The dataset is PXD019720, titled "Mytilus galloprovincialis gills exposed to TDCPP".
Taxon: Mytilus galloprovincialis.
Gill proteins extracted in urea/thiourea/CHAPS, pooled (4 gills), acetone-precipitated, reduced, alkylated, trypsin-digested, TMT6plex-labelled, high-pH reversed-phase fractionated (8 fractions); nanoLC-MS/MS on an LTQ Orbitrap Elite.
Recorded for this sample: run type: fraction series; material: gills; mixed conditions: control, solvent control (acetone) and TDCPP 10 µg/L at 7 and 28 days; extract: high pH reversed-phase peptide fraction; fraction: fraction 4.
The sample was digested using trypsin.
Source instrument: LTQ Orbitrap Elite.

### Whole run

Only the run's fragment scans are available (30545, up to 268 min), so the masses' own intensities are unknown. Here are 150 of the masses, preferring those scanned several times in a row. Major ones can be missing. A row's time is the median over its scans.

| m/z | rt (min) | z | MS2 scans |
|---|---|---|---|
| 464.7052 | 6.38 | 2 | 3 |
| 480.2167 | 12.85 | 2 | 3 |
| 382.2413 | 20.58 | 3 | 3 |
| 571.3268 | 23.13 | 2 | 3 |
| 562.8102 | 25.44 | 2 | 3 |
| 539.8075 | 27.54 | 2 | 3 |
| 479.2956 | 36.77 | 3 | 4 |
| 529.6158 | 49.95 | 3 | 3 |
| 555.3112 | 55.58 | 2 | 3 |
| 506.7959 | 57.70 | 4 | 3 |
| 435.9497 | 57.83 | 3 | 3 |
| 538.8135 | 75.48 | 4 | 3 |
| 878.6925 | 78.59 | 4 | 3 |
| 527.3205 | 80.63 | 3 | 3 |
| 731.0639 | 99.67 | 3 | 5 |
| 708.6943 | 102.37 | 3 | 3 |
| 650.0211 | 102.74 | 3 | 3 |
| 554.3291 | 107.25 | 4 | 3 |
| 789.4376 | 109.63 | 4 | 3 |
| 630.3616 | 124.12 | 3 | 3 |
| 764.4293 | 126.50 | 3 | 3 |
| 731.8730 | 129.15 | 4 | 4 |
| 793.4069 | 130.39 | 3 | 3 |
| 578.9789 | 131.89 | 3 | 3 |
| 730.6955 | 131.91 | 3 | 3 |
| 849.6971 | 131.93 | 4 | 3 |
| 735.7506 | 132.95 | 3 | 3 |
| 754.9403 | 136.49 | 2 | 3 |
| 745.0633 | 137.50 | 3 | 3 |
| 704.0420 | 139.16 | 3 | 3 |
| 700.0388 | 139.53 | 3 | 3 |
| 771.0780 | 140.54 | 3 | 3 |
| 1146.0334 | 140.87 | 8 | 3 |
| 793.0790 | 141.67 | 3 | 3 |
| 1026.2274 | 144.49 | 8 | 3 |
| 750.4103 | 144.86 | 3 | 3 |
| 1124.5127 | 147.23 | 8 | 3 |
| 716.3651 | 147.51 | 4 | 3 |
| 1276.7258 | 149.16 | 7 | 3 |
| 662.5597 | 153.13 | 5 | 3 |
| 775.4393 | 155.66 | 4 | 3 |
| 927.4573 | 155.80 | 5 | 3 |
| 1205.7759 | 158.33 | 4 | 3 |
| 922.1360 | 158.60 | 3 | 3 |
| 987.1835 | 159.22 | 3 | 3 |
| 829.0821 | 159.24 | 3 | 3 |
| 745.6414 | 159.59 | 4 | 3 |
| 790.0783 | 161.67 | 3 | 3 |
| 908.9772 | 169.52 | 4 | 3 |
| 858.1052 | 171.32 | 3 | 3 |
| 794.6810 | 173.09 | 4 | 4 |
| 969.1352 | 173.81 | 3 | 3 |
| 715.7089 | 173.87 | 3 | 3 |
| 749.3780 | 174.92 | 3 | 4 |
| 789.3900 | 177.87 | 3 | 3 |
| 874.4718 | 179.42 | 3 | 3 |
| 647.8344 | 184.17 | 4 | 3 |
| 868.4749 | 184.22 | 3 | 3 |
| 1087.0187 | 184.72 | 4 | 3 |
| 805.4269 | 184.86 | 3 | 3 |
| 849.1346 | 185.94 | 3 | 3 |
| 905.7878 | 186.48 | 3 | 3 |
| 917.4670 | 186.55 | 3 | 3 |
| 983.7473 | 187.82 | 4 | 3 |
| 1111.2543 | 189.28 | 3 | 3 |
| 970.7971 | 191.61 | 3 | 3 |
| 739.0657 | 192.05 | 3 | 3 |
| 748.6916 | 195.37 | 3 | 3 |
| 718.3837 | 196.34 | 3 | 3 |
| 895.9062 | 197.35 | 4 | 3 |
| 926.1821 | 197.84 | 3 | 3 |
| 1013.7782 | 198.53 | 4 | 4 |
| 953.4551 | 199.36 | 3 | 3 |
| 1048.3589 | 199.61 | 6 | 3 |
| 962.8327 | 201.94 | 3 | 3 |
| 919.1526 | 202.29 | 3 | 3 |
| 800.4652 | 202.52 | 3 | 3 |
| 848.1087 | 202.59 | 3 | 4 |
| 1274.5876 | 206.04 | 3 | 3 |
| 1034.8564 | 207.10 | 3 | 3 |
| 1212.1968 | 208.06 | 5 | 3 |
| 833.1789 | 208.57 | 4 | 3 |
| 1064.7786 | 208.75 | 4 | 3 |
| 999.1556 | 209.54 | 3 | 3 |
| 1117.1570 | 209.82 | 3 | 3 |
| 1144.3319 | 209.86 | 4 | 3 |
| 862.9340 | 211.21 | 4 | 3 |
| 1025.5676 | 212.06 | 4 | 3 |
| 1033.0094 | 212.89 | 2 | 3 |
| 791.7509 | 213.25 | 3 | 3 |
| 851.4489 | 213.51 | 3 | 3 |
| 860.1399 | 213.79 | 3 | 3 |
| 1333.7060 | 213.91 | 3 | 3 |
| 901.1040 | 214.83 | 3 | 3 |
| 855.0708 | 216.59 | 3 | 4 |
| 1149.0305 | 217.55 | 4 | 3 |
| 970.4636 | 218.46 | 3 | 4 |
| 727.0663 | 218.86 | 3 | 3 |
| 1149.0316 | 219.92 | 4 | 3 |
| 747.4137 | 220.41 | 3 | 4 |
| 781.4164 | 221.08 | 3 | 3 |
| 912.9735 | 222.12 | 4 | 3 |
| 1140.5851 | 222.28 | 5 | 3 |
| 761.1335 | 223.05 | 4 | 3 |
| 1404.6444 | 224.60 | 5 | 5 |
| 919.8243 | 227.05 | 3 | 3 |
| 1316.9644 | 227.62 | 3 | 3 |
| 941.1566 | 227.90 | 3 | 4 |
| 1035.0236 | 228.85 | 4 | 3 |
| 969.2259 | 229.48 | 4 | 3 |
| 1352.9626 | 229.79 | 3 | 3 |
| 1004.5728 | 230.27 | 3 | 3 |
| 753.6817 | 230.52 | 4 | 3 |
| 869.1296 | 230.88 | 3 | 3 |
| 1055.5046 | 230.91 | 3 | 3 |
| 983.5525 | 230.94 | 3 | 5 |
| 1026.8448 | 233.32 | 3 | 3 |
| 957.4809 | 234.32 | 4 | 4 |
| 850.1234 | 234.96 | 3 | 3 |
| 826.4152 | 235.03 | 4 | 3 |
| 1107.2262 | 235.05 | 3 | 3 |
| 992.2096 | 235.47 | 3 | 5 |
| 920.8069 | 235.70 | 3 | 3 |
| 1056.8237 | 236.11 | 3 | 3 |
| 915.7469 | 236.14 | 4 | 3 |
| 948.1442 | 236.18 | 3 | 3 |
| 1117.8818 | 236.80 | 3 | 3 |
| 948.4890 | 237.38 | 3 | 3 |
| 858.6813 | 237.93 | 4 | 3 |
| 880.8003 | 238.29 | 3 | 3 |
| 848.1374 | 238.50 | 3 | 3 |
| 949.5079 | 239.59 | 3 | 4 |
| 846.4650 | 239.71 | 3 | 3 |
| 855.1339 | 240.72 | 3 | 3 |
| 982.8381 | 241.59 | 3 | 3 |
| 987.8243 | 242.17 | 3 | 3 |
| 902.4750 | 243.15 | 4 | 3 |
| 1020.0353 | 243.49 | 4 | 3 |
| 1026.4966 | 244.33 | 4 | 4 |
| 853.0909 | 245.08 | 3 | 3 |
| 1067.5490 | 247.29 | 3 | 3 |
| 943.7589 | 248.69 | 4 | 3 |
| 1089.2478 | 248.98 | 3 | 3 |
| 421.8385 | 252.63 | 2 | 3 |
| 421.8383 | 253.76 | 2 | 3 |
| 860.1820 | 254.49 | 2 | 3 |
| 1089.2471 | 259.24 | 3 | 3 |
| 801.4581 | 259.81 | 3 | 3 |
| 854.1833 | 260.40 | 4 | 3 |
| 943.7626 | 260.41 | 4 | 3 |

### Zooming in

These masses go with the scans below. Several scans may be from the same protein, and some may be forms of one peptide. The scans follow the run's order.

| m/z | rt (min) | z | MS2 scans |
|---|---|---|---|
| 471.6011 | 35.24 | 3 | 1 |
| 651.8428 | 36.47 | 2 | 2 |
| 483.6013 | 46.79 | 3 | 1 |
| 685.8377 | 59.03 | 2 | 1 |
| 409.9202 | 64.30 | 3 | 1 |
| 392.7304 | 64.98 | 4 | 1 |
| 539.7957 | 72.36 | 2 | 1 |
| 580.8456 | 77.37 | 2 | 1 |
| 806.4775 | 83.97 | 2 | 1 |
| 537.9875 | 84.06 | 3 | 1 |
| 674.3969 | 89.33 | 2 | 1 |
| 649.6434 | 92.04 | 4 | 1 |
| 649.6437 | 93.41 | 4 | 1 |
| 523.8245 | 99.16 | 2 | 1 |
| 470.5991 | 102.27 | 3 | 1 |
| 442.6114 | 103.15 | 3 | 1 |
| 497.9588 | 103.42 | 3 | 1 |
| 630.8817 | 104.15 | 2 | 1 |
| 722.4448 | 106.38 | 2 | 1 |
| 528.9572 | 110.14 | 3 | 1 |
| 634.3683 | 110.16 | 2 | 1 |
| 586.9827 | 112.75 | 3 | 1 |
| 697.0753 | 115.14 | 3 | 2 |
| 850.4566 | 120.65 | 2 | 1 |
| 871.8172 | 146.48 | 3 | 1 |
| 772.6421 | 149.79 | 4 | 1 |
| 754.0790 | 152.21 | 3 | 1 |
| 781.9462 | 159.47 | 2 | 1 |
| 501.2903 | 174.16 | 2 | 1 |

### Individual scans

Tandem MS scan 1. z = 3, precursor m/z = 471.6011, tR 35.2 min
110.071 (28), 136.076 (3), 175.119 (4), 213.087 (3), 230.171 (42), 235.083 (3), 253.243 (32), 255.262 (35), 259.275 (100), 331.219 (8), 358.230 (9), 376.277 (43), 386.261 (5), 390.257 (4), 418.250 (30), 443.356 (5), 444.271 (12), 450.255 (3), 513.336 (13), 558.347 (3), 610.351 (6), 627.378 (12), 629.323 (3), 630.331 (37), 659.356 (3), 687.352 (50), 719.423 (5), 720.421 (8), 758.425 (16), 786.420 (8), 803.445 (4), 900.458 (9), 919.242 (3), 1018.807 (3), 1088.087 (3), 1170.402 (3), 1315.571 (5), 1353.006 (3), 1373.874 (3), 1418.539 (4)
Assigned peaks: 376.28 [y1 +K[TMT6plex]], 513.34 [y2 +H], 627.38 [y3 +N], 331.22 [b1 +[TMT6plex]-T], 418.25 [b2 +S], 630.33 [b4 +PD], 687.35 [b5 +G], 786.42 [b6 +V], 900.46 [b7 +N], 610.35 [y3-NH3], 390.26 [a2], 659.36 [a5], 758.43 [a6], 213.09 [int PD], 110.07 [imm. H], 230.17 [cleaved tag]
Possible identities:
  [TMT6plex]-TSPDGVNHK[TMT6plex] (confidence 0.99)
Protein: Tumor necrosis factor ligand superfamily member 10 (MGAL_10B073140, A0A8B6DWZ2)

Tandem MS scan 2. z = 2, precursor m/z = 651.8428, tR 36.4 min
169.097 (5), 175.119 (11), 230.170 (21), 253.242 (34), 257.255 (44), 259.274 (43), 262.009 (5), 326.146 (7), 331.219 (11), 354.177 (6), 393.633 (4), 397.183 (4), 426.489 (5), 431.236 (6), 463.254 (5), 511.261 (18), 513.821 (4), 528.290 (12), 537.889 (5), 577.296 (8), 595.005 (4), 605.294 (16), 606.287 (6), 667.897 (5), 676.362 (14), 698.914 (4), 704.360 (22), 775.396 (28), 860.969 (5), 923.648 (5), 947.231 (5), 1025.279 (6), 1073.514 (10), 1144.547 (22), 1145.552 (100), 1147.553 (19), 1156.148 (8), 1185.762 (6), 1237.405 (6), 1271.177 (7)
Assigned peaks: 175.12 [y1 +R], 431.24 [y4 +AGQ], 528.29 [y5 +P], 331.22 [b1 +[TMT6plex]-T], 605.29 [b3 +C[Carbamidomethyl]N], 704.36 [b4 +V], 775.40 [b5 +A], 511.26 [y5-NH3], 463.25 [a2], 577.30 [a3], 676.36 [a4], 354.18 [int PAGQ], 230.17 [cleaved tag]
Possible identities:
  [TMT6plex]-TC[Carbamidomethyl]NVAPAGQR (confidence 0.99)
Protein: ADAM17 membrane-proximal domain-containing protein (AM593_03855, A0A3L5TSX0)

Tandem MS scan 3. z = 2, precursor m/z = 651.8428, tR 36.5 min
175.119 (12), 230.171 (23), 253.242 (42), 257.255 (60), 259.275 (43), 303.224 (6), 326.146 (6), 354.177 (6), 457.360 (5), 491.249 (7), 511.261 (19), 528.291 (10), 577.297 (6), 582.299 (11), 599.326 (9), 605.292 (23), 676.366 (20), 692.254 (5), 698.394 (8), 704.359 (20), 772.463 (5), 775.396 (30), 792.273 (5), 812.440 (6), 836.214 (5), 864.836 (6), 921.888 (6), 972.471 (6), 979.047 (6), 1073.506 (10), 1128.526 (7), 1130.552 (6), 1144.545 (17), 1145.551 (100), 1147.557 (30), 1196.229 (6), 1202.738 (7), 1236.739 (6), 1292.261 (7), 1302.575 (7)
Same precursor as scan 2 and at about the same time. Recurring here: that scan's b3, b4, b5, y1 and y5.
Assigned peaks: 175.12 [y1 +R], 528.29 [y5], 599.33 [y6 +A], 698.39 [y7 +V], 812.44 [y8 +N], 972.47 [y9 +C[Carbamidomethyl]], 491.25 [b2 +[TMT6plex]-TC[Carbamidomethyl]], 605.29 [b3 +N], 704.36 [b4 +V], 775.40 [b5 +A], 511.26 [y5-NH3], 582.30 [y6-NH3], 303.22 [a1], 577.30 [a3], 676.37 [a4], 354.18 [int PAGQ], 230.17 [cleaved tag]
Possible identities:
  [TMT6plex]-TC[Carbamidomethyl]NVAPAGQR (confidence 0.99)
Protein: ADAM17 membrane-proximal domain-containing protein (AM593_03855, A0A3L5TSX0)

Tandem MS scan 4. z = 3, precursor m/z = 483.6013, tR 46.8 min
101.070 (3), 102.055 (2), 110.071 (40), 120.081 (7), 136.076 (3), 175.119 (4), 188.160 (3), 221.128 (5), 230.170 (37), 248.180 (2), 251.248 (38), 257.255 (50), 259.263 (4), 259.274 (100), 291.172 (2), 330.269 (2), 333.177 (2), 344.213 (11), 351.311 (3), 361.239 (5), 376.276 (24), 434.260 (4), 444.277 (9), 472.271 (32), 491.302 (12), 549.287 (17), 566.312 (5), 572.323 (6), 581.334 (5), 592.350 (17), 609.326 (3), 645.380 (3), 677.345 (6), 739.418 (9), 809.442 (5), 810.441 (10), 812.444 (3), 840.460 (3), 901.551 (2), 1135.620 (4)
Assigned peaks: 376.28 [y1 +K[TMT6plex]], 491.30 [y2 +D], 592.35 [y3 +T], 739.42 [y4 +F], 840.46 [y5 +T], 344.21 [b1 +[TMT6plex]-N], 472.27 [b2 +Q], 609.33 [b3 +H], 444.28 [a2], 581.33 [a3], 101.07 [imm. Q], 110.07 [imm. H], 120.08 [imm. F], 230.17 [cleaved tag]
Possible identities:
  [TMT6plex]-NQHTFTDK[TMT6plex] (confidence 0.99)
Protein: DOMON domain-containing protein (MGAL_10B091011, A0A8B6GSN1)

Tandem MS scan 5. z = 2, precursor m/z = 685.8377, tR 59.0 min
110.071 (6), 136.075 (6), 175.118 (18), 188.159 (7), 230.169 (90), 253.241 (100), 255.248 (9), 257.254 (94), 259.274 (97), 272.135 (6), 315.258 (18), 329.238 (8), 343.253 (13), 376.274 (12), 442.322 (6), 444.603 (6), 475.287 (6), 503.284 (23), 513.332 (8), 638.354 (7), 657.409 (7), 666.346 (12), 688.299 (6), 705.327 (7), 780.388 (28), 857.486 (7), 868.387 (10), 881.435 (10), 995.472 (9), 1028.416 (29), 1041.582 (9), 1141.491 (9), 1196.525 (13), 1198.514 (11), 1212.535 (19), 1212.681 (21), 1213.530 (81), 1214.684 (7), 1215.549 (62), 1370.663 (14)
Assigned peaks: 175.12 [y1 +R], 705.33 [y6], 868.39 [y7 +Y], 1028.42 [y8 +C[Carbamidomethyl]], 343.25 [b1 +[TMT6plex]-L], 503.28 [b2 +C[Carbamidomethyl]], 666.35 [b3 +Y], 780.39 [b4 +N], 881.44 [b5 +T], 995.47 [b6 +N], 272.14 [y2-NH3], 688.30 [y6-NH3], 315.26 [a1], 475.29 [a2], 638.35 [a3], 1370.66 [precursor], 136.08 [imm. Y], 230.17 [cleaved tag]
Possible identities:
  [TMT6plex]-LC[Carbamidomethyl]YNTNSNR (confidence 0.99)
Protein: Large ribosomal subunit protein eL34 (MGAL_10B086168, A0A8B6DFH3)

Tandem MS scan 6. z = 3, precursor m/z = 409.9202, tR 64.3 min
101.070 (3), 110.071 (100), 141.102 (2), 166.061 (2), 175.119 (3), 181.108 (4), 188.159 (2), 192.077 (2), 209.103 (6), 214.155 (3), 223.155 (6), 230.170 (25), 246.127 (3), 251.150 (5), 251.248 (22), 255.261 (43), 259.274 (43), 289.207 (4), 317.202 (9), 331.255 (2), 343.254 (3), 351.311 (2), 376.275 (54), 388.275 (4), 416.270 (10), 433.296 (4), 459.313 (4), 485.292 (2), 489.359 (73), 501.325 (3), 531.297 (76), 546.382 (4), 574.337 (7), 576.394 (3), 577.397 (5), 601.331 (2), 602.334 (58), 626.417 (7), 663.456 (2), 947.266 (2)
Assigned peaks: 376.28 [y1 +K[TMT6plex]], 489.36 [y2 +L], 626.42 [y3 +H], 317.20 [b1 +[TMT6plex]-S], 416.27 [b2 +V], 531.30 [b3 +N[Deamidated]], 602.33 [b4 +A], 289.21 [a1], 388.28 [a2], 574.34 [a4], 181.11 [int AH-CO], 209.10 [int AH], 223.16 [int HL-CO], 251.15 [int HL], 110.07 [imm. H], 230.17 [cleaved tag]
Possible identities:
  [TMT6plex]-SVN[Deamidated]AHLK[TMT6plex] (confidence 0.99)
Protein: Histone H1/5 (MGAL_10B020906, A0A8B6HL96)

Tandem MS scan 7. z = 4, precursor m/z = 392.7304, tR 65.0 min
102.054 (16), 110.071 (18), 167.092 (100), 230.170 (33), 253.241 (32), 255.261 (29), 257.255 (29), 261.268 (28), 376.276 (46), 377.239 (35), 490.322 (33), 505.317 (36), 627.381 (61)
Assigned peaks: 376.28 [y1 +K[TMT6plex]], 505.32 [y2 +E], 377.24 [b1 +[TMT6plex]-F], 490.32 [b2 +L], 627.38 [b3 +H], 102.05 [imm. E], 110.07 [imm. H], 230.17 [cleaved tag]
Possible identities:
  [TMT6plex]-FLHPANGPEK[TMT6plex] (confidence 0.95)
Protein: Peptidase A2 domain-containing protein (MGAL_10B054302, A0A8B6E390)

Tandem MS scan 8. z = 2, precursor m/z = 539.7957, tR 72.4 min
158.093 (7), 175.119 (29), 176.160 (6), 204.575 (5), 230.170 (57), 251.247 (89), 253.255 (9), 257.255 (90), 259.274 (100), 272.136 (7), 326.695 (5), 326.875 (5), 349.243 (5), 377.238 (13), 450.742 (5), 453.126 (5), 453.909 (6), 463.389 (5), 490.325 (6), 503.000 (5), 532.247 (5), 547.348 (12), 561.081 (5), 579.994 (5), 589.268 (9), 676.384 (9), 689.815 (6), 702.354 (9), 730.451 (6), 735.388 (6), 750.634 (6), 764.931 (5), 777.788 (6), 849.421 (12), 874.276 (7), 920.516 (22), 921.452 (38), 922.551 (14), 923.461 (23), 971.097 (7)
Assigned peaks: 175.12 [y1 +R], 532.25 [y4 +ENN], 589.27 [y5 +G], 702.35 [y6 +L], 377.24 [b1 +[TMT6plex]-F], 490.33 [b2 +L], 547.35 [b3 +G], 676.38 [b4 +E], 158.09 [y1-NH3], 272.14 [y2-NH3], 349.24 [a1], 230.17 [cleaved tag]
Possible identities:
  [TMT6plex]-FLGENNR (confidence 0.80)
  none of these (confidence 0.20)
Protein: Uncharacterized protein (MGAL_10B052280, A0A8B6G1J2), if the peptide is right

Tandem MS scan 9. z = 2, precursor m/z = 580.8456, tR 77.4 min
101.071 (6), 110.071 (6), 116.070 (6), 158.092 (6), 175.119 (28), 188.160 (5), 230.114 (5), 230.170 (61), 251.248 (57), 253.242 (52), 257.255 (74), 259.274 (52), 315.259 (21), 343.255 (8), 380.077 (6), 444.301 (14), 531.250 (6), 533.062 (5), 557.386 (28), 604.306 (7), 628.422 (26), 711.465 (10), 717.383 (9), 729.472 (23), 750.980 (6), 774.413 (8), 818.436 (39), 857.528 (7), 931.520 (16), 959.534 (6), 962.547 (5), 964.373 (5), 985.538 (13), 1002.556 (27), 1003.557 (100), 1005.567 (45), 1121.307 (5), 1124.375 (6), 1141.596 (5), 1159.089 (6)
Assigned peaks: 175.12 [y1 +R], 604.31 [y5], 717.38 [y6 +I], 818.44 [y7 +T], 343.26 [b1 +[TMT6plex]-I], 444.30 [b2 +T], 557.39 [b3 +I], 628.42 [b4 +A], 729.47 [b5 +T], 857.53 [b6 +Q], 158.09 [y1-NH3], 711.47 [b5-H2O], 315.26 [a1], 101.07 [imm. Q], 230.17 [cleaved tag]
Possible identities:
  [TMT6plex]-ITIATQER (confidence 0.99)
Protein: Rieske domain-containing protein (MGAL_10B086507, A0A8B6CDT6)

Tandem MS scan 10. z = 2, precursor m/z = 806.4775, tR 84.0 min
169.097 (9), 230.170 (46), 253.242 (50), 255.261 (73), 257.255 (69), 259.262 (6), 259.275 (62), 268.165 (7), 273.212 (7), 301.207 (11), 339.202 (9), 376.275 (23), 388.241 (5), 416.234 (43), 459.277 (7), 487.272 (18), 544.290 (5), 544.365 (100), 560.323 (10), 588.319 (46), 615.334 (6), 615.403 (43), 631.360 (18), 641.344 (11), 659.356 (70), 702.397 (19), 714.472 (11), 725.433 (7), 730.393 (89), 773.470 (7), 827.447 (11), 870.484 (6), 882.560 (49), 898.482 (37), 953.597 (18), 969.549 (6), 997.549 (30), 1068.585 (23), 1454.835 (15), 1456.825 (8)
Assigned peaks: 376.28 [y1 +K[TMT6plex]], 544.37 [y3 +PA], 615.40 [y4 +A], 714.47 [y5 +V], 882.56 [y7 +PA], 953.60 [y8 +A], 301.21 [b1 +[TMT6plex]-A], 416.23 [b2 +D], 487.27 [b3 +A], 588.32 [b4 +T], 659.36 [b5 +A], 730.39 [b6 +A], 827.45 [b7 +P], 898.48 [b8 +A], 997.55 [b9 +V], 1068.59 [b10 +A], 641.34 [b5-H2O], 273.21 [a1], 388.24 [a2], 459.28 [a3], 560.32 [a4], 631.36 [a5], 702.40 [a6], 870.48 [a8], 169.10 [int AP], 268.17 [int PAV], 339.20 [int APAV], 230.17 [cleaved tag]
Possible identities:
  [TMT6plex]-ADATAAPAVAPAK[TMT6plex] (confidence 0.99)
Protein: Histone H1/5 (MGAL_10B020906, A0A8B6HL96)

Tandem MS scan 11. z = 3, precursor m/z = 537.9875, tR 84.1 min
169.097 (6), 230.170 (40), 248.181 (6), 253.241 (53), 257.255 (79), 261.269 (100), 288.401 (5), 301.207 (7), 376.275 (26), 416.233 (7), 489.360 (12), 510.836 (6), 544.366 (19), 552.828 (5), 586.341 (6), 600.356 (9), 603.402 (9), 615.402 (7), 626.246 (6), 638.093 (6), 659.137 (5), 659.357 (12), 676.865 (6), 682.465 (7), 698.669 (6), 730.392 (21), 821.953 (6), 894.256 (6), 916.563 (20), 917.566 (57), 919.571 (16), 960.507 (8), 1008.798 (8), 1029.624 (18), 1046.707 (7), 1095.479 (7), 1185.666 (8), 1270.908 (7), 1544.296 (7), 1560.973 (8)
The same neutral mass as scan 10, at another charge and at about the same time. The peaks in common include scan 10's b1, b2, b5, b6, y1, y3 and y4.
Assigned peaks: 376.28 [y1 +K[TMT6plex]], 544.37 [y3 +PA], 615.40 [y4 +A], 301.21 [b1 +[TMT6plex]-A], 416.23 [b2 +D], 659.36 [b5 +ATA], 730.39 [b6 +A], 230.17 [cleaved tag]
Possible identities:
  [TMT6plex]-ADATAAPAVAPAK[TMT6plex] (confidence 0.99)
Protein: Histone H1/5 (MGAL_10B020906, A0A8B6HL96)

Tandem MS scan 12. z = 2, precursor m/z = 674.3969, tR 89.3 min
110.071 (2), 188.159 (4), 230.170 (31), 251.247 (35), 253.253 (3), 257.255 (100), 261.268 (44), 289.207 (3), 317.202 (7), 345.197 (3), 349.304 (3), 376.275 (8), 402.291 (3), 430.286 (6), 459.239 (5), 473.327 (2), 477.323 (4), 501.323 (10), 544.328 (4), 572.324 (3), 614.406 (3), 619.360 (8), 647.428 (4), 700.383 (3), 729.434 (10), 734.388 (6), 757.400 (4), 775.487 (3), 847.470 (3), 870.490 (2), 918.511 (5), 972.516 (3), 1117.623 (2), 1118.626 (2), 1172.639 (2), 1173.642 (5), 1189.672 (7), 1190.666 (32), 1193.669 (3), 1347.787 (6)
Assigned peaks: 376.28 [y1 +K[TMT6plex]], 619.36 [y3 +NE], 734.39 [y4 +D], 847.47 [y5 +I], 918.51 [y6 +A], 317.20 [b1 +[TMT6plex]-S], 430.29 [b2 +L], 501.32 [b3 +A], 614.41 [b4 +I], 729.43 [b5 +D], 972.52 [b7 +NE], 289.21 [a1], 402.29 [a2], 473.33 [a3], 1347.79 [precursor], 230.17 [cleaved tag]
Possible identities:
  [TMT6plex]-SLAIDNEK[TMT6plex] (confidence 0.90)
Protein: Transglutaminase 1 (MGAL_10B060220, A0A8B6CHR3)

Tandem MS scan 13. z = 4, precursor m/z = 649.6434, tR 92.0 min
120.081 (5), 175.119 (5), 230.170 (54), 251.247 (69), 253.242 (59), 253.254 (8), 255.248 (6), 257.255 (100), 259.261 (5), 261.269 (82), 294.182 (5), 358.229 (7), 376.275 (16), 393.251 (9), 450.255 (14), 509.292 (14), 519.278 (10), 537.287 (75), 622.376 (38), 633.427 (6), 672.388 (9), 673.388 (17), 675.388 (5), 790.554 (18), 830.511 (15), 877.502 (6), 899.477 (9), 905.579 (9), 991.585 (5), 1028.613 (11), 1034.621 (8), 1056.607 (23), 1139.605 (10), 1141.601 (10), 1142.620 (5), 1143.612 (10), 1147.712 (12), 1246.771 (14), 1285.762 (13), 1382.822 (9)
Assigned peaks: 376.28 [y1 +K[TMT6plex]], 790.55 [y3 +GK[TMT6plex]], 905.58 [y4 +N[Deamidated]], 1034.62 [y5 +E], 1147.71 [y6 +I], 1246.77 [y7 +V], 358.23 [b1 +[TMT6plex]-Q], 830.51 [b3 +K[TMT6plex]D], 1056.61 [b5 +PE], 675.39 [b8²⁺ +PPV], 1028.61 [a5], 230.17 [cleaved tag]
Possible identities:
  [TMT6plex]-QK[TMT6plex]DPEPPVVIEN[Deamidated]GK[TMT6plex]K[TMT6plex] (confidence 0.99)
Protein: Rieske domain-containing protein (MGAL_10B086507, A0A8B6CDT6)

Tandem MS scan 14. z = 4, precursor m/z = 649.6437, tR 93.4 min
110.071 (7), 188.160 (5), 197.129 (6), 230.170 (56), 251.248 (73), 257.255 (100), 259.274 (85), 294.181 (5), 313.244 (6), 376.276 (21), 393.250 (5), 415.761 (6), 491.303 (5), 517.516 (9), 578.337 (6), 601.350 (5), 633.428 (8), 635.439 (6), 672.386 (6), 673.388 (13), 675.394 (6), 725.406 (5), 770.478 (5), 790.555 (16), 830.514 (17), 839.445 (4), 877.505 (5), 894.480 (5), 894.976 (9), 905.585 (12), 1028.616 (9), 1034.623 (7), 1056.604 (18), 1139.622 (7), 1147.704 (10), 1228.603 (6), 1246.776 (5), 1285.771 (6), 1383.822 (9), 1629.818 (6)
Same precursor as scan 13. Shared peaks include that scan's b5, b8²⁺, y1, y3, y4, y5, y6 and y7.
Assigned peaks: 376.28 [y1 +K[TMT6plex]], 790.56 [y3 +GK[TMT6plex]], 905.59 [y4 +N[Deamidated]], 1034.62 [y5 +E], 1147.70 [y6 +I], 1246.78 [y7 +V], 770.48 [y10²⁺ +PPV], 830.51 [b3 +[TMT6plex]-QK[TMT6plex]D], 415.76 [b3²⁺], 1056.60 [b5 +PE], 675.39 [b8²⁺ +PPV], 1028.62 [a5], 294.18 [int PPV], 393.25 [int PPVV], 230.17 [cleaved tag]
Possible identities:
  [TMT6plex]-QK[TMT6plex]DPEPPVVIEN[Deamidated]GK[TMT6plex]K[TMT6plex] (confidence 0.99)
Protein: Rieske domain-containing protein (MGAL_10B086507, A0A8B6CDT6)

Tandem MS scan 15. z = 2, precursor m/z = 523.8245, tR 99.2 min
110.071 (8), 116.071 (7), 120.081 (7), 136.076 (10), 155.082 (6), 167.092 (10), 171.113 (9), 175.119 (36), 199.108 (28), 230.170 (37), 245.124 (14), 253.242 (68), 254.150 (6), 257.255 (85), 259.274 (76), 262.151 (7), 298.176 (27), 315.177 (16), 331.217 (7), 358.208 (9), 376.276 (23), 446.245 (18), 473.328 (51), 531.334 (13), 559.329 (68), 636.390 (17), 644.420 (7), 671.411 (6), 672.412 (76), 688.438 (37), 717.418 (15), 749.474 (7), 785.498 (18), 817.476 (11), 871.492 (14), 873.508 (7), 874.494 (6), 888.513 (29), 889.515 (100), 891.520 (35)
Assigned peaks: 175.12 [y1 +R], 262.15 [y2 +S], 688.44 [y6], 446.25 [b2 +[TMT6plex]-ES], 559.33 [b3 +L], 672.41 [b4 +L], 785.50 [b5 +L], 245.12 [y2-NH3], 358.21 [y3-NH3], 671.41 [y6-NH3], 331.22 [a1], 531.33 [a3], 644.42 [a4], 230.17 [cleaved tag]
Possible identities:
  [TMT6plex]-ESLLLSR (confidence 0.90)
Protein: Rieske domain-containing protein (MGAL_10B086507, A0A8B6CDT6)

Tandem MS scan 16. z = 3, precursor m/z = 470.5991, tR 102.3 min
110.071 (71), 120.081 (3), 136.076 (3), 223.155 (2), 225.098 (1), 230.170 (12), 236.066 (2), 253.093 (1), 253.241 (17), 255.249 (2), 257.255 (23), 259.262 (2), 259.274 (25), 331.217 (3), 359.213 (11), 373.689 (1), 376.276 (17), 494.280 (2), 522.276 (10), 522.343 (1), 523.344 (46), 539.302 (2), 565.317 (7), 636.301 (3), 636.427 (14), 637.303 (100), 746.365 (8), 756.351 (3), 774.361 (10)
Assigned peaks: 376.28 [y1 +K[TMT6plex]], 523.34 [y2 +F], 636.43 [y3 +L], 359.21 [b1 +[TMT6plex]-E], 522.28 [b2 +Y], 637.30 [b3 +D], 774.36 [b4 +H], 756.35 [b4-H2O], 331.22 [a1], 494.28 [a2], 746.37 [a4], 225.10 [int DH-CO], 253.09 [int DH], 110.07 [imm. H], 120.08 [imm. F], 136.08 [imm. Y], 230.17 [cleaved tag]
Possible identities:
  [TMT6plex]-EYDHLFK[TMT6plex] (confidence 0.99)
Protein: Ras-related protein Rab-35 (MGAL_10B049408, A0A8B6G941)

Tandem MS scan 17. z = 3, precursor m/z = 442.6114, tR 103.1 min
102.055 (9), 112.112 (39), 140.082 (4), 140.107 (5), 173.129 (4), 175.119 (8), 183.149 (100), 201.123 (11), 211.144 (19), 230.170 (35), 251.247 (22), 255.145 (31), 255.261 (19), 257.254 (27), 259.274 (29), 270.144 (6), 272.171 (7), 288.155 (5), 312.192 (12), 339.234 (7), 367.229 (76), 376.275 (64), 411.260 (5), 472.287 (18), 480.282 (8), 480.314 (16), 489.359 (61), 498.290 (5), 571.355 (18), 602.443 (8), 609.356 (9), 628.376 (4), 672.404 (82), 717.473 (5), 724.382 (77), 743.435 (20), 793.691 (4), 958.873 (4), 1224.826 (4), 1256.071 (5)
Assigned peaks: 376.28 [y1 +K[TMT6plex]], 489.36 [y2 +L], 602.44 [y3 +I], 717.47 [y4 +D], 367.23 [b1 +[TMT6plex]-H], 480.31 [b2 +I], 609.36 [b3 +E], 724.38 [b4 +D], 339.23 [a1], 102.06 [imm. E], 230.17 [cleaved tag]
Possible identities:
  [TMT6plex]-HIEDILK[TMT6plex] (confidence 0.90)
  [TMT6plex]-HLEDLLK[TMT6plex] (confidence 0.05)
Leucine and isoleucine cannot be told apart here.
Protein: Prolyl 4-hydroxylase (MGAL_10B047897, A0A8B6BN60)

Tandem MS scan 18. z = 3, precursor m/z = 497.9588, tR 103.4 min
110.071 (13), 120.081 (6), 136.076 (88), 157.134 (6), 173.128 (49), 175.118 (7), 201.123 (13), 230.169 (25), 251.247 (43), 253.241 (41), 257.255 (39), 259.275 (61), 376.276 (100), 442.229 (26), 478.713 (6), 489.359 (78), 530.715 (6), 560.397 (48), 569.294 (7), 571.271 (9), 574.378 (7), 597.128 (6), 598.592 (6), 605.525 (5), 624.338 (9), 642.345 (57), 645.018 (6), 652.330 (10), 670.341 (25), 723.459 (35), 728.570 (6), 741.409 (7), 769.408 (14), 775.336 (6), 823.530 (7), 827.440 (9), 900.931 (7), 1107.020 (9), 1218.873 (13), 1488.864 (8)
Assigned peaks: none
Possible identities: no confident match

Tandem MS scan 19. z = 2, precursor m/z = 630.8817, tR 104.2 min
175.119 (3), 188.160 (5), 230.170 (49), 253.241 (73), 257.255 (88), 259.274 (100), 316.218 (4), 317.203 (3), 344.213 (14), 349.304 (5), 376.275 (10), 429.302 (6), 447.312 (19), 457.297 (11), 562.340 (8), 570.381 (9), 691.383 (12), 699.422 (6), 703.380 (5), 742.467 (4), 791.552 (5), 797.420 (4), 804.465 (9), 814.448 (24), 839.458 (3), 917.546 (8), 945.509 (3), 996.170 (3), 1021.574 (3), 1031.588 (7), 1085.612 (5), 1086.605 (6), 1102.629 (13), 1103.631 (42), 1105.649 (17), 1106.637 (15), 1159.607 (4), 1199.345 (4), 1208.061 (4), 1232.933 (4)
Assigned peaks: 376.28 [y1 +K[TMT6plex]], 447.31 [y2 +A], 562.34 [y3 +D], 691.38 [y4 +E], 804.47 [y5 +L], 917.55 [y6 +L], 344.21 [b1 +[TMT6plex]-N], 457.30 [b2 +L], 570.38 [b3 +L], 699.42 [b4 +E], 814.45 [b5 +D], 797.42 [b5-NH3], 316.22 [a1], 429.30 [a2], 230.17 [cleaved tag]
Possible identities:
  [TMT6plex]-NLLEDAK[TMT6plex] (confidence 0.99)
Protein: Transcription elongation regulator 1 (MGAL_10B061028, A0A8B6FQY8)

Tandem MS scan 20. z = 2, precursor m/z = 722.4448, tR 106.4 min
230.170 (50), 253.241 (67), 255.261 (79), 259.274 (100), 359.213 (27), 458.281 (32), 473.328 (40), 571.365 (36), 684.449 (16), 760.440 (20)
Assigned peaks: 473.33 [y2 +PK[TMT6plex]], 760.44 [y5 +SEA], 359.21 [b1 +[TMT6plex]-E], 458.28 [b2 +V], 571.37 [b3 +I], 684.45 [b4 +I], 230.17 [cleaved tag]
Possible identities:
  [TMT6plex]-EVIISEAPK[TMT6plex] (confidence 0.99)
Protein: Protein scribble (MGAL_10B085492, A0A8B6F0T3)

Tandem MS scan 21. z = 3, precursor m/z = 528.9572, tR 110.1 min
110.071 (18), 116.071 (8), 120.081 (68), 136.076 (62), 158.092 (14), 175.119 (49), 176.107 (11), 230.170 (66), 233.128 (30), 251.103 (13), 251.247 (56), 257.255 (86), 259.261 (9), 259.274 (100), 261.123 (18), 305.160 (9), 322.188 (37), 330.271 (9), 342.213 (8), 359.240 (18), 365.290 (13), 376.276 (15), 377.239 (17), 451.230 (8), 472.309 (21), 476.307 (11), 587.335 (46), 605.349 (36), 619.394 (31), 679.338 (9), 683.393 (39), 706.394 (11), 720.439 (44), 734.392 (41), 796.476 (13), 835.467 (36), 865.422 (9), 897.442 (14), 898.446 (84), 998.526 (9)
Assigned peaks: 175.12 [y1 +R], 359.24 [y3 +AI], 619.39 [y5 +FI], 720.44 [y6 +T], 835.47 [y7 +D], 998.53 [y8 +Y], 472.31 [b2 +NK[TMT6plex]], 587.34 [b3 +D], 865.42 [b5 +YD], 158.09 [y1-NH3], 342.21 [y3-NH3], 120.08 [imm. F], 136.08 [imm. Y], 230.17 [cleaved tag]
Possible identities:
  NK[TMT6plex]DYDTFIAIR (confidence 0.99)
Protein: Lectin, mannose-binding 2 (MGAL_10B082932, A0A8B6ECB0)

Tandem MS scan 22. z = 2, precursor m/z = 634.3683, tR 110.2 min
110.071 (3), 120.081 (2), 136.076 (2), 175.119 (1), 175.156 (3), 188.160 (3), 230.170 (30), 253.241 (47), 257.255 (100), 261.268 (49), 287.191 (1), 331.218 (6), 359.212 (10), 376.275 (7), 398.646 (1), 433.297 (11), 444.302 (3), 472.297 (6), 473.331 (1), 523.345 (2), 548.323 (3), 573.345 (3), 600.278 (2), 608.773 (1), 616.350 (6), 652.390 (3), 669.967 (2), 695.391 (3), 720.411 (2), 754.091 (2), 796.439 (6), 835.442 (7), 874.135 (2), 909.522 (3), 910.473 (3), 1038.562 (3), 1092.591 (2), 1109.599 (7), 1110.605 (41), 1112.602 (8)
Assigned peaks: 376.28 [y1 +K[TMT6plex]], 433.30 [y2 +G], 548.32 [y3 +D], 695.39 [y4 +F], 796.44 [y5 +T], 909.52 [y6 +I], 359.21 [b1 +[TMT6plex]-E], 472.30 [b2 +I], 573.35 [b3 +T], 720.41 [b4 +F], 835.44 [b5 +D], 331.22 [a1], 444.30 [a2], 120.08 [imm. F], 230.17 [cleaved tag]
Possible identities:
  [TMT6plex]-EITFDGK[TMT6plex] (confidence 0.99)
Protein: SSD domain-containing protein (MGAL_10B013632, A0A8B6FSB6)

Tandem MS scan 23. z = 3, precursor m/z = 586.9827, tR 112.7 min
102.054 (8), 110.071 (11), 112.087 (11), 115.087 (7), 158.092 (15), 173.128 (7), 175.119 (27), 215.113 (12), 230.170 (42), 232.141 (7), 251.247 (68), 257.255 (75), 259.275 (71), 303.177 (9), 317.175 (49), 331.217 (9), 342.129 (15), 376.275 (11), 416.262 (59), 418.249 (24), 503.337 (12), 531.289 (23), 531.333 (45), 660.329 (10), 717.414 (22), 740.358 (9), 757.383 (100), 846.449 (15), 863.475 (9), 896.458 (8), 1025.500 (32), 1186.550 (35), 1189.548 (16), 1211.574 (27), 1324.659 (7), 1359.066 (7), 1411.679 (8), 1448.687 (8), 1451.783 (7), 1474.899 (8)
Assigned peaks: 175.12 [y1 +R], 232.14 [y2 +G], 303.18 [y3 +A], 416.26 [y4 +L], 531.29 [y5 +D], 660.33 [y6 +E], 757.38 [y7 +P], 331.22 [b1 +[TMT6plex]-T], 418.25 [b2 +S], 531.33 [b3 +L], 717.41 [b4 +W], 846.45 [b5 +E], 158.09 [y1-NH3], 215.11 [y2-NH3], 740.36 [y7-NH3], 896.46 [y8-NH3], 1025.50 [y9-NH3], 1211.57 [y10-NH3], 1324.66 [y11-NH3], 503.34 [a3], 342.13 [int PED], 102.05 [imm. E], 112.09 [imm. R-NH3], 230.17 [cleaved tag]
Possible identities:
  [TMT6plex]-TSLWERPEDLAGR (confidence 0.99)
Protein: Transcription elongation regulator 1 (MGAL_10B061028, A0A8B6FQY8)

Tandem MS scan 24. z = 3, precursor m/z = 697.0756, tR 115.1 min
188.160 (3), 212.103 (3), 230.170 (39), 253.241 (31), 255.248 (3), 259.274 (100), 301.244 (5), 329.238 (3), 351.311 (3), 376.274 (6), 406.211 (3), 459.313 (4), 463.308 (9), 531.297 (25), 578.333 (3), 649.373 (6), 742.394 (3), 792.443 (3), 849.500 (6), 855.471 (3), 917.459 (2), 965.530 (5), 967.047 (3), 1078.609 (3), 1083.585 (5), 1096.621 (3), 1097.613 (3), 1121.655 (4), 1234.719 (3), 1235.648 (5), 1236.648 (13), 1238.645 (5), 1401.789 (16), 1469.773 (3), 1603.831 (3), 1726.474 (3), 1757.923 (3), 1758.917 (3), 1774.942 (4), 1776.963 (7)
Assigned peaks: 376.27 [y1 +K[TMT6plex]], 463.31 [y2 +S], 578.33 [y3 +D], 649.37 [y4 +A], 1121.66 [y6 +DK[TMT6plex]], 329.24 [b1 +[TMT6plex]-V], 531.30 [b3 +SD], 742.39 [b5 +PN], 855.47 [b6 +I], 1083.59 [b8 +LD], 301.24 [a1], 230.17 [cleaved tag]
Possible identities:
  [TMT6plex]-VSDPNILDK[TMT6plex]ADSK[TMT6plex] (confidence 0.99)
Protein: Tumor necrosis factor ligand superfamily member 10 (MGAL_10B073140, A0A8B6DWZ2)

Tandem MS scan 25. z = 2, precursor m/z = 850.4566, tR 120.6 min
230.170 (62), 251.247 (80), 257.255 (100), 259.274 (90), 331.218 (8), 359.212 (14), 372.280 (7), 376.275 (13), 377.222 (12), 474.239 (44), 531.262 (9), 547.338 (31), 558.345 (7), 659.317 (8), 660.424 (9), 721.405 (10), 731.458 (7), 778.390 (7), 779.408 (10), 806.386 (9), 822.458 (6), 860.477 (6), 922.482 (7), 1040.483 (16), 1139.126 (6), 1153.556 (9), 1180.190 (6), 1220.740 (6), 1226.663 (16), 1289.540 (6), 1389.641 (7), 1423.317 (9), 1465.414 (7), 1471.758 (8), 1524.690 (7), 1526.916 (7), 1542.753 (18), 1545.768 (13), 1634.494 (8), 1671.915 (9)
Assigned peaks: 376.28 [y1 +K[TMT6plex]], 547.34 [y3 +GN], 660.42 [y4 +I], 731.46 [y5 +A], 1226.66 [y9], 359.21 [b1 +[TMT6plex]-E], 474.24 [b2 +N[Deamidated]], 531.26 [b3 +G], 659.32 [b4 +Q], 806.39 [b5 +F], 1040.48 [b7 +YA], 1153.56 [b8 +I], 331.22 [a1], 778.39 [a5], 230.17 [cleaved tag]
Possible identities:
  [TMT6plex]-EN[Deamidated]GQFYAIGNK[TMT6plex] (confidence 0.99)
Protein: Rieske domain-containing protein (MGAL_10B086507, A0A8B6CDT6)

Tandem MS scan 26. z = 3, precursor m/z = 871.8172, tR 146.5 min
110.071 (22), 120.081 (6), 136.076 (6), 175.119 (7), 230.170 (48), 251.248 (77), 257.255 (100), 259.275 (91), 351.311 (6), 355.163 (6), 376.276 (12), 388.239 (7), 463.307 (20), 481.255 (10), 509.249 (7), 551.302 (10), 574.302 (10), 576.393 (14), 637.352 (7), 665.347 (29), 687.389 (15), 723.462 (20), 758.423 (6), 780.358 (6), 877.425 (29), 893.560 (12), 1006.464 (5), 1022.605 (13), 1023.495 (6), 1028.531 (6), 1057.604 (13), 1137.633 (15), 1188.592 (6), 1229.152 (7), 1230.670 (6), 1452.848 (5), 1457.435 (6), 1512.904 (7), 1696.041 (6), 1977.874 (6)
Assigned peaks: 376.28 [y1 +K[TMT6plex]], 463.31 [y2 +S], 576.39 [y3 +I], 723.46 [y4 +F], 893.56 [y6 +GI], 1022.61 [y7 +E], 1137.63 [y8 +D], 388.24 [b2 +[TMT6plex]-GT], 551.30 [b3 +Y], 665.35 [b4 +N], 877.43 [b6 +PD], 1006.46 [b7 +E], 637.35 [a4], 120.08 [imm. F], 136.08 [imm. Y], 230.17 [cleaved tag]
Possible identities:
  [TMT6plex]-GTYNPDEK[TMT6plex]LDEGIFISK[TMT6plex] (confidence 0.99)
Protein: Protein scribble (MGAL_10B085492, A0A8B6F0T3)

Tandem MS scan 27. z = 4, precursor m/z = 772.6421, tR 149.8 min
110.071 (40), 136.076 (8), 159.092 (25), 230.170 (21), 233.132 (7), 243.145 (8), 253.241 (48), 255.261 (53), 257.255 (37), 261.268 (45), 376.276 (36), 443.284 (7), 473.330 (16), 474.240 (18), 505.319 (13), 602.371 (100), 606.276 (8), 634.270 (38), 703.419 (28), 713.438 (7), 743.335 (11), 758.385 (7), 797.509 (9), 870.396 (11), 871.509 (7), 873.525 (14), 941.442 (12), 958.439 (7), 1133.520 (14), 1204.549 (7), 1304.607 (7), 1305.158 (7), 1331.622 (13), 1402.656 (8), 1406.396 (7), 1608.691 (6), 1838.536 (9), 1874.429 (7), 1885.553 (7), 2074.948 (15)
Assigned peaks: 376.28 [y1 +K[TMT6plex]], 505.32 [y2 +E], 602.37 [y3 +P], 703.42 [y4 +T], 873.53 [y6 +GI], 474.24 [b2 +[TMT6plex]-ED], 634.27 [b3 +C[Carbamidomethyl]], 870.40 [b5 +HV], 941.44 [b6 +A], 958.44 [b14²⁺], 606.28 [a3], 758.39 [int PIFRED], 110.07 [imm. H], 159.09 [imm. W], 230.17 [cleaved tag]
Possible identities:
  [TMT6plex]-EDC[Carbamidomethyl]HVAPIFREDC[Carbamidomethyl]GWIGITPEK[TMT6plex] (confidence 0.90)
Protein: P-type domain-containing protein (MGAL_10B015220, A0A8B6D9K2)

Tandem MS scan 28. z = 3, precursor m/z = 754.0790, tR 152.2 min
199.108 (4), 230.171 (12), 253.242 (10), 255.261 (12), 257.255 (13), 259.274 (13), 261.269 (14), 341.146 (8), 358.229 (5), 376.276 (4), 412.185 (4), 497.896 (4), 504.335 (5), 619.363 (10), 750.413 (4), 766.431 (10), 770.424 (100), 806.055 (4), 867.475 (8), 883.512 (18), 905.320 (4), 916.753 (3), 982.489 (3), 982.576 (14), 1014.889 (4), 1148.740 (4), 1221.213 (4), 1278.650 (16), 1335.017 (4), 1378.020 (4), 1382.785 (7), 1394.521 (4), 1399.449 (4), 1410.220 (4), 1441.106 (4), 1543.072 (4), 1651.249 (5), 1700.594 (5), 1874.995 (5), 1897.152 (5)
Assigned peaks: 376.28 [y1 +K[TMT6plex]], 504.34 [y2 +Q], 619.36 [y3 +D], 766.43 [y4 +F], 867.48 [y5 +T], 1278.65 [y9], 358.23 [b1 +[TMT6plex]-Q], 770.42 [b5], 883.51 [b6 +I], 982.58 [b7 +V], 341.15 [int PEN], 412.19 [int PENA], 230.17 [cleaved tag]
Possible identities:
  [TMT6plex]-QSPIDIVPENATFDQK[TMT6plex] (confidence 0.99)
Protein: Carbonic anhydrase (MGAL_10B056344, A0A8B6EJ38)

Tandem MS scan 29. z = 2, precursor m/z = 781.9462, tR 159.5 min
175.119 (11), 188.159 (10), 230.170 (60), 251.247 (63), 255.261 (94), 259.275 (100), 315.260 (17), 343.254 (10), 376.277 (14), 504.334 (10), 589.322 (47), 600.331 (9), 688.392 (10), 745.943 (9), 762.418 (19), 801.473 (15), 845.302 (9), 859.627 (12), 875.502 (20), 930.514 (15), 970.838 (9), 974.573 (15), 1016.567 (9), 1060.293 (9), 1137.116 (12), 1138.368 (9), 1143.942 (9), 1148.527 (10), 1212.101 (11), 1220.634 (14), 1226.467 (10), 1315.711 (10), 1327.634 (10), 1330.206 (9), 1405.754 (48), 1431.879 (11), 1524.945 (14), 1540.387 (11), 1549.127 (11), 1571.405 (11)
Assigned peaks: 376.28 [y1 +K[TMT6plex]], 504.33 [y3 +GA], 762.42 [y5 +EE], 875.50 [y6 +L], 974.57 [y7 +V], 1220.63 [y9 +MD], 343.25 [b1 +[TMT6plex]-I], 589.32 [b3 +MD], 688.39 [b4 +V], 801.47 [b5 +L], 930.51 [b6 +E], 315.26 [a1], 230.17 [cleaved tag]
Possible identities:
  [TMT6plex]-IMDVLEEGAK[TMT6plex] (confidence 0.99)
Protein: Uncharacterized protein (MGAL_10B024051, A0A8B6H8Q8)

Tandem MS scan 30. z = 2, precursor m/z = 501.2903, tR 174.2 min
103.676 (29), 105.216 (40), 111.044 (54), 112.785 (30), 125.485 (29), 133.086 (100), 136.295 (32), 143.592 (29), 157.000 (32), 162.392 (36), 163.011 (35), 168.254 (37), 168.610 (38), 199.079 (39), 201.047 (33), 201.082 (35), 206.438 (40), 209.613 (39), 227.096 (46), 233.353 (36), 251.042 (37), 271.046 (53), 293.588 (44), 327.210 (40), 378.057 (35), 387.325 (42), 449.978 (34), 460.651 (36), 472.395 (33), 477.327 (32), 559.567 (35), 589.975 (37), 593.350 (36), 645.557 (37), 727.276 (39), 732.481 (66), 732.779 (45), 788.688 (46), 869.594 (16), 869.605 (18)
Assigned peaks: none
Possible identities: no reliable match

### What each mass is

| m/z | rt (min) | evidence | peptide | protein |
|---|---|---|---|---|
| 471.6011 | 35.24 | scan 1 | [TMT6plex]-TSPDGVNHK[TMT6plex] | Tumor necrosis factor ligand superfamily member 10 (A0A8B6DWZ2) |
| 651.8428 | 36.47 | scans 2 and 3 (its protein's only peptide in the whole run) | [TMT6plex]-TC[Carbamidomethyl]NVAPAGQR | ADAM17 membrane-proximal domain-containing protein (A0A3L5TSX0) (rests on one peptide) |
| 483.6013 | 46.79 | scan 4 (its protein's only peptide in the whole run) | [TMT6plex]-NQHTFTDK[TMT6plex] | DOMON domain-containing protein (A0A8B6GSN1) (rests on one peptide) |
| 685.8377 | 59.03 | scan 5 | [TMT6plex]-LC[Carbamidomethyl]YNTNSNR | Large ribosomal subunit protein eL34 (A0A8B6DFH3) |
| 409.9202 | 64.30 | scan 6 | [TMT6plex]-SVN[Deamidated]AHLK[TMT6plex] | Histone H1/5 (A0A8B6HL96) |
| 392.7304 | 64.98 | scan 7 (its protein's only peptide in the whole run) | [TMT6plex]-FLHPANGPEK[TMT6plex] | Peptidase A2 domain-containing protein (A0A8B6E390) (rests on one peptide) |
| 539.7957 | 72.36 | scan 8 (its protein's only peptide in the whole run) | [TMT6plex]-FLGENNR (uncertain) | Uncharacterized protein (A0A8B6G1J2), if the peptide is right (rests on one peptide) |
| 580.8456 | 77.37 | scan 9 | [TMT6plex]-ITIATQER | Rieske domain-containing protein (A0A8B6CDT6) |
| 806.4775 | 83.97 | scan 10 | [TMT6plex]-ADATAAPAVAPAK[TMT6plex] | Histone H1/5 (A0A8B6HL96) |
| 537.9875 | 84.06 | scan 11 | [TMT6plex]-ADATAAPAVAPAK[TMT6plex] | Histone H1/5 (A0A8B6HL96) |
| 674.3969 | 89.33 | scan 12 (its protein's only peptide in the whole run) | [TMT6plex]-SLAIDNEK[TMT6plex] | Transglutaminase 1 (A0A8B6CHR3) (rests on one peptide) |
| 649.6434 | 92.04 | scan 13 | [TMT6plex]-QK[TMT6plex]DPEPPVVIEN[Deamidated]GK[TMT6plex]K[TMT6plex] | Rieske domain-containing protein (A0A8B6CDT6) |
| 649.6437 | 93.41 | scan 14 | [TMT6plex]-QK[TMT6plex]DPEPPVVIEN[Deamidated]GK[TMT6plex]K[TMT6plex] | Rieske domain-containing protein (A0A8B6CDT6) |
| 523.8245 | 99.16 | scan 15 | [TMT6plex]-ESLLLSR | Rieske domain-containing protein (A0A8B6CDT6) |
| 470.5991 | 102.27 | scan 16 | [TMT6plex]-EYDHLFK[TMT6plex] | Ras-related protein Rab-35 (A0A8B6G941) |
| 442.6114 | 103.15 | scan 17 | [TMT6plex]-HIEDILK[TMT6plex] | Prolyl 4-hydroxylase (A0A8B6BN60) |
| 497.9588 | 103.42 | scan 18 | unknown | - |
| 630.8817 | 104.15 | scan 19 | [TMT6plex]-NLLEDAK[TMT6plex] | Transcription elongation regulator 1 (A0A8B6FQY8) |
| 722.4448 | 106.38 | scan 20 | [TMT6plex]-EVIISEAPK[TMT6plex] | Protein scribble (A0A8B6F0T3) |
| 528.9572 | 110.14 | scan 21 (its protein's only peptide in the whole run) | NK[TMT6plex]DYDTFIAIR | Lectin, mannose-binding 2 (A0A8B6ECB0) (rests on one peptide) |
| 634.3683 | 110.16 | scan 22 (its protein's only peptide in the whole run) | [TMT6plex]-EITFDGK[TMT6plex] | SSD domain-containing protein (A0A8B6FSB6) (rests on one peptide) |
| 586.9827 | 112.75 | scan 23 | [TMT6plex]-TSLWERPEDLAGR | Transcription elongation regulator 1 (A0A8B6FQY8) |
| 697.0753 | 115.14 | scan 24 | [TMT6plex]-VSDPNILDK[TMT6plex]ADSK[TMT6plex] | Tumor necrosis factor ligand superfamily member 10 (A0A8B6DWZ2) |
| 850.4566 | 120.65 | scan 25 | [TMT6plex]-EN[Deamidated]GQFYAIGNK[TMT6plex] | Rieske domain-containing protein (A0A8B6CDT6) |
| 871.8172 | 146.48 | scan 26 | [TMT6plex]-GTYNPDEK[TMT6plex]LDEGIFISK[TMT6plex] | Protein scribble (A0A8B6F0T3) |
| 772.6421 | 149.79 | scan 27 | [TMT6plex]-EDC[Carbamidomethyl]HVAPIFREDC[Carbamidomethyl]GWIGITPEK[TMT6plex] | P-type domain-containing protein (A0A8B6D9K2) |
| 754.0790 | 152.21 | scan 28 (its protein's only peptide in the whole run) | [TMT6plex]-QSPIDIVPENATFDQK[TMT6plex] | Carbonic anhydrase (A0A8B6EJ38) (rests on one peptide) |
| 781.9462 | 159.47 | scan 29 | [TMT6plex]-IMDVLEEGAK[TMT6plex] | Uncharacterized protein (A0A8B6H8Q8) |
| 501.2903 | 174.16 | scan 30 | unknown | - |

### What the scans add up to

- Scans 1 and 24: 2 peptides of Tumor necrosis factor ligand superfamily member 10 (MGAL_10B073140, A0A8B6DWZ2). These scans cover residues 167-175 and 282-294 of its 302 residues.
- Scans 6, 10 and 11: 2 peptides of Histone H1/5 (MGAL_10B020906, A0A8B6HL96). These scans cover residues 2-14 and 71-77 of its 192 residues.
- Scans 9, 13, 14, 15 and 25: 4 peptides of Rieske domain-containing protein (MGAL_10B086507, A0A8B6CDT6). These scans cover residues 30-36, 93-107, 426-436 and 545-552 of its 939 residues.
- Scans 19 and 23: 2 peptides of Transcription elongation regulator 1 (MGAL_10B061028, A0A8B6FQY8). These scans cover residues 458-470 and 617-623 of its 988 residues.
- Scans 20 and 26: 2 peptides of Protein scribble (MGAL_10B085492, A0A8B6F0T3). These scans cover residues 374-382 and 1055-1071 of its 1525 residues.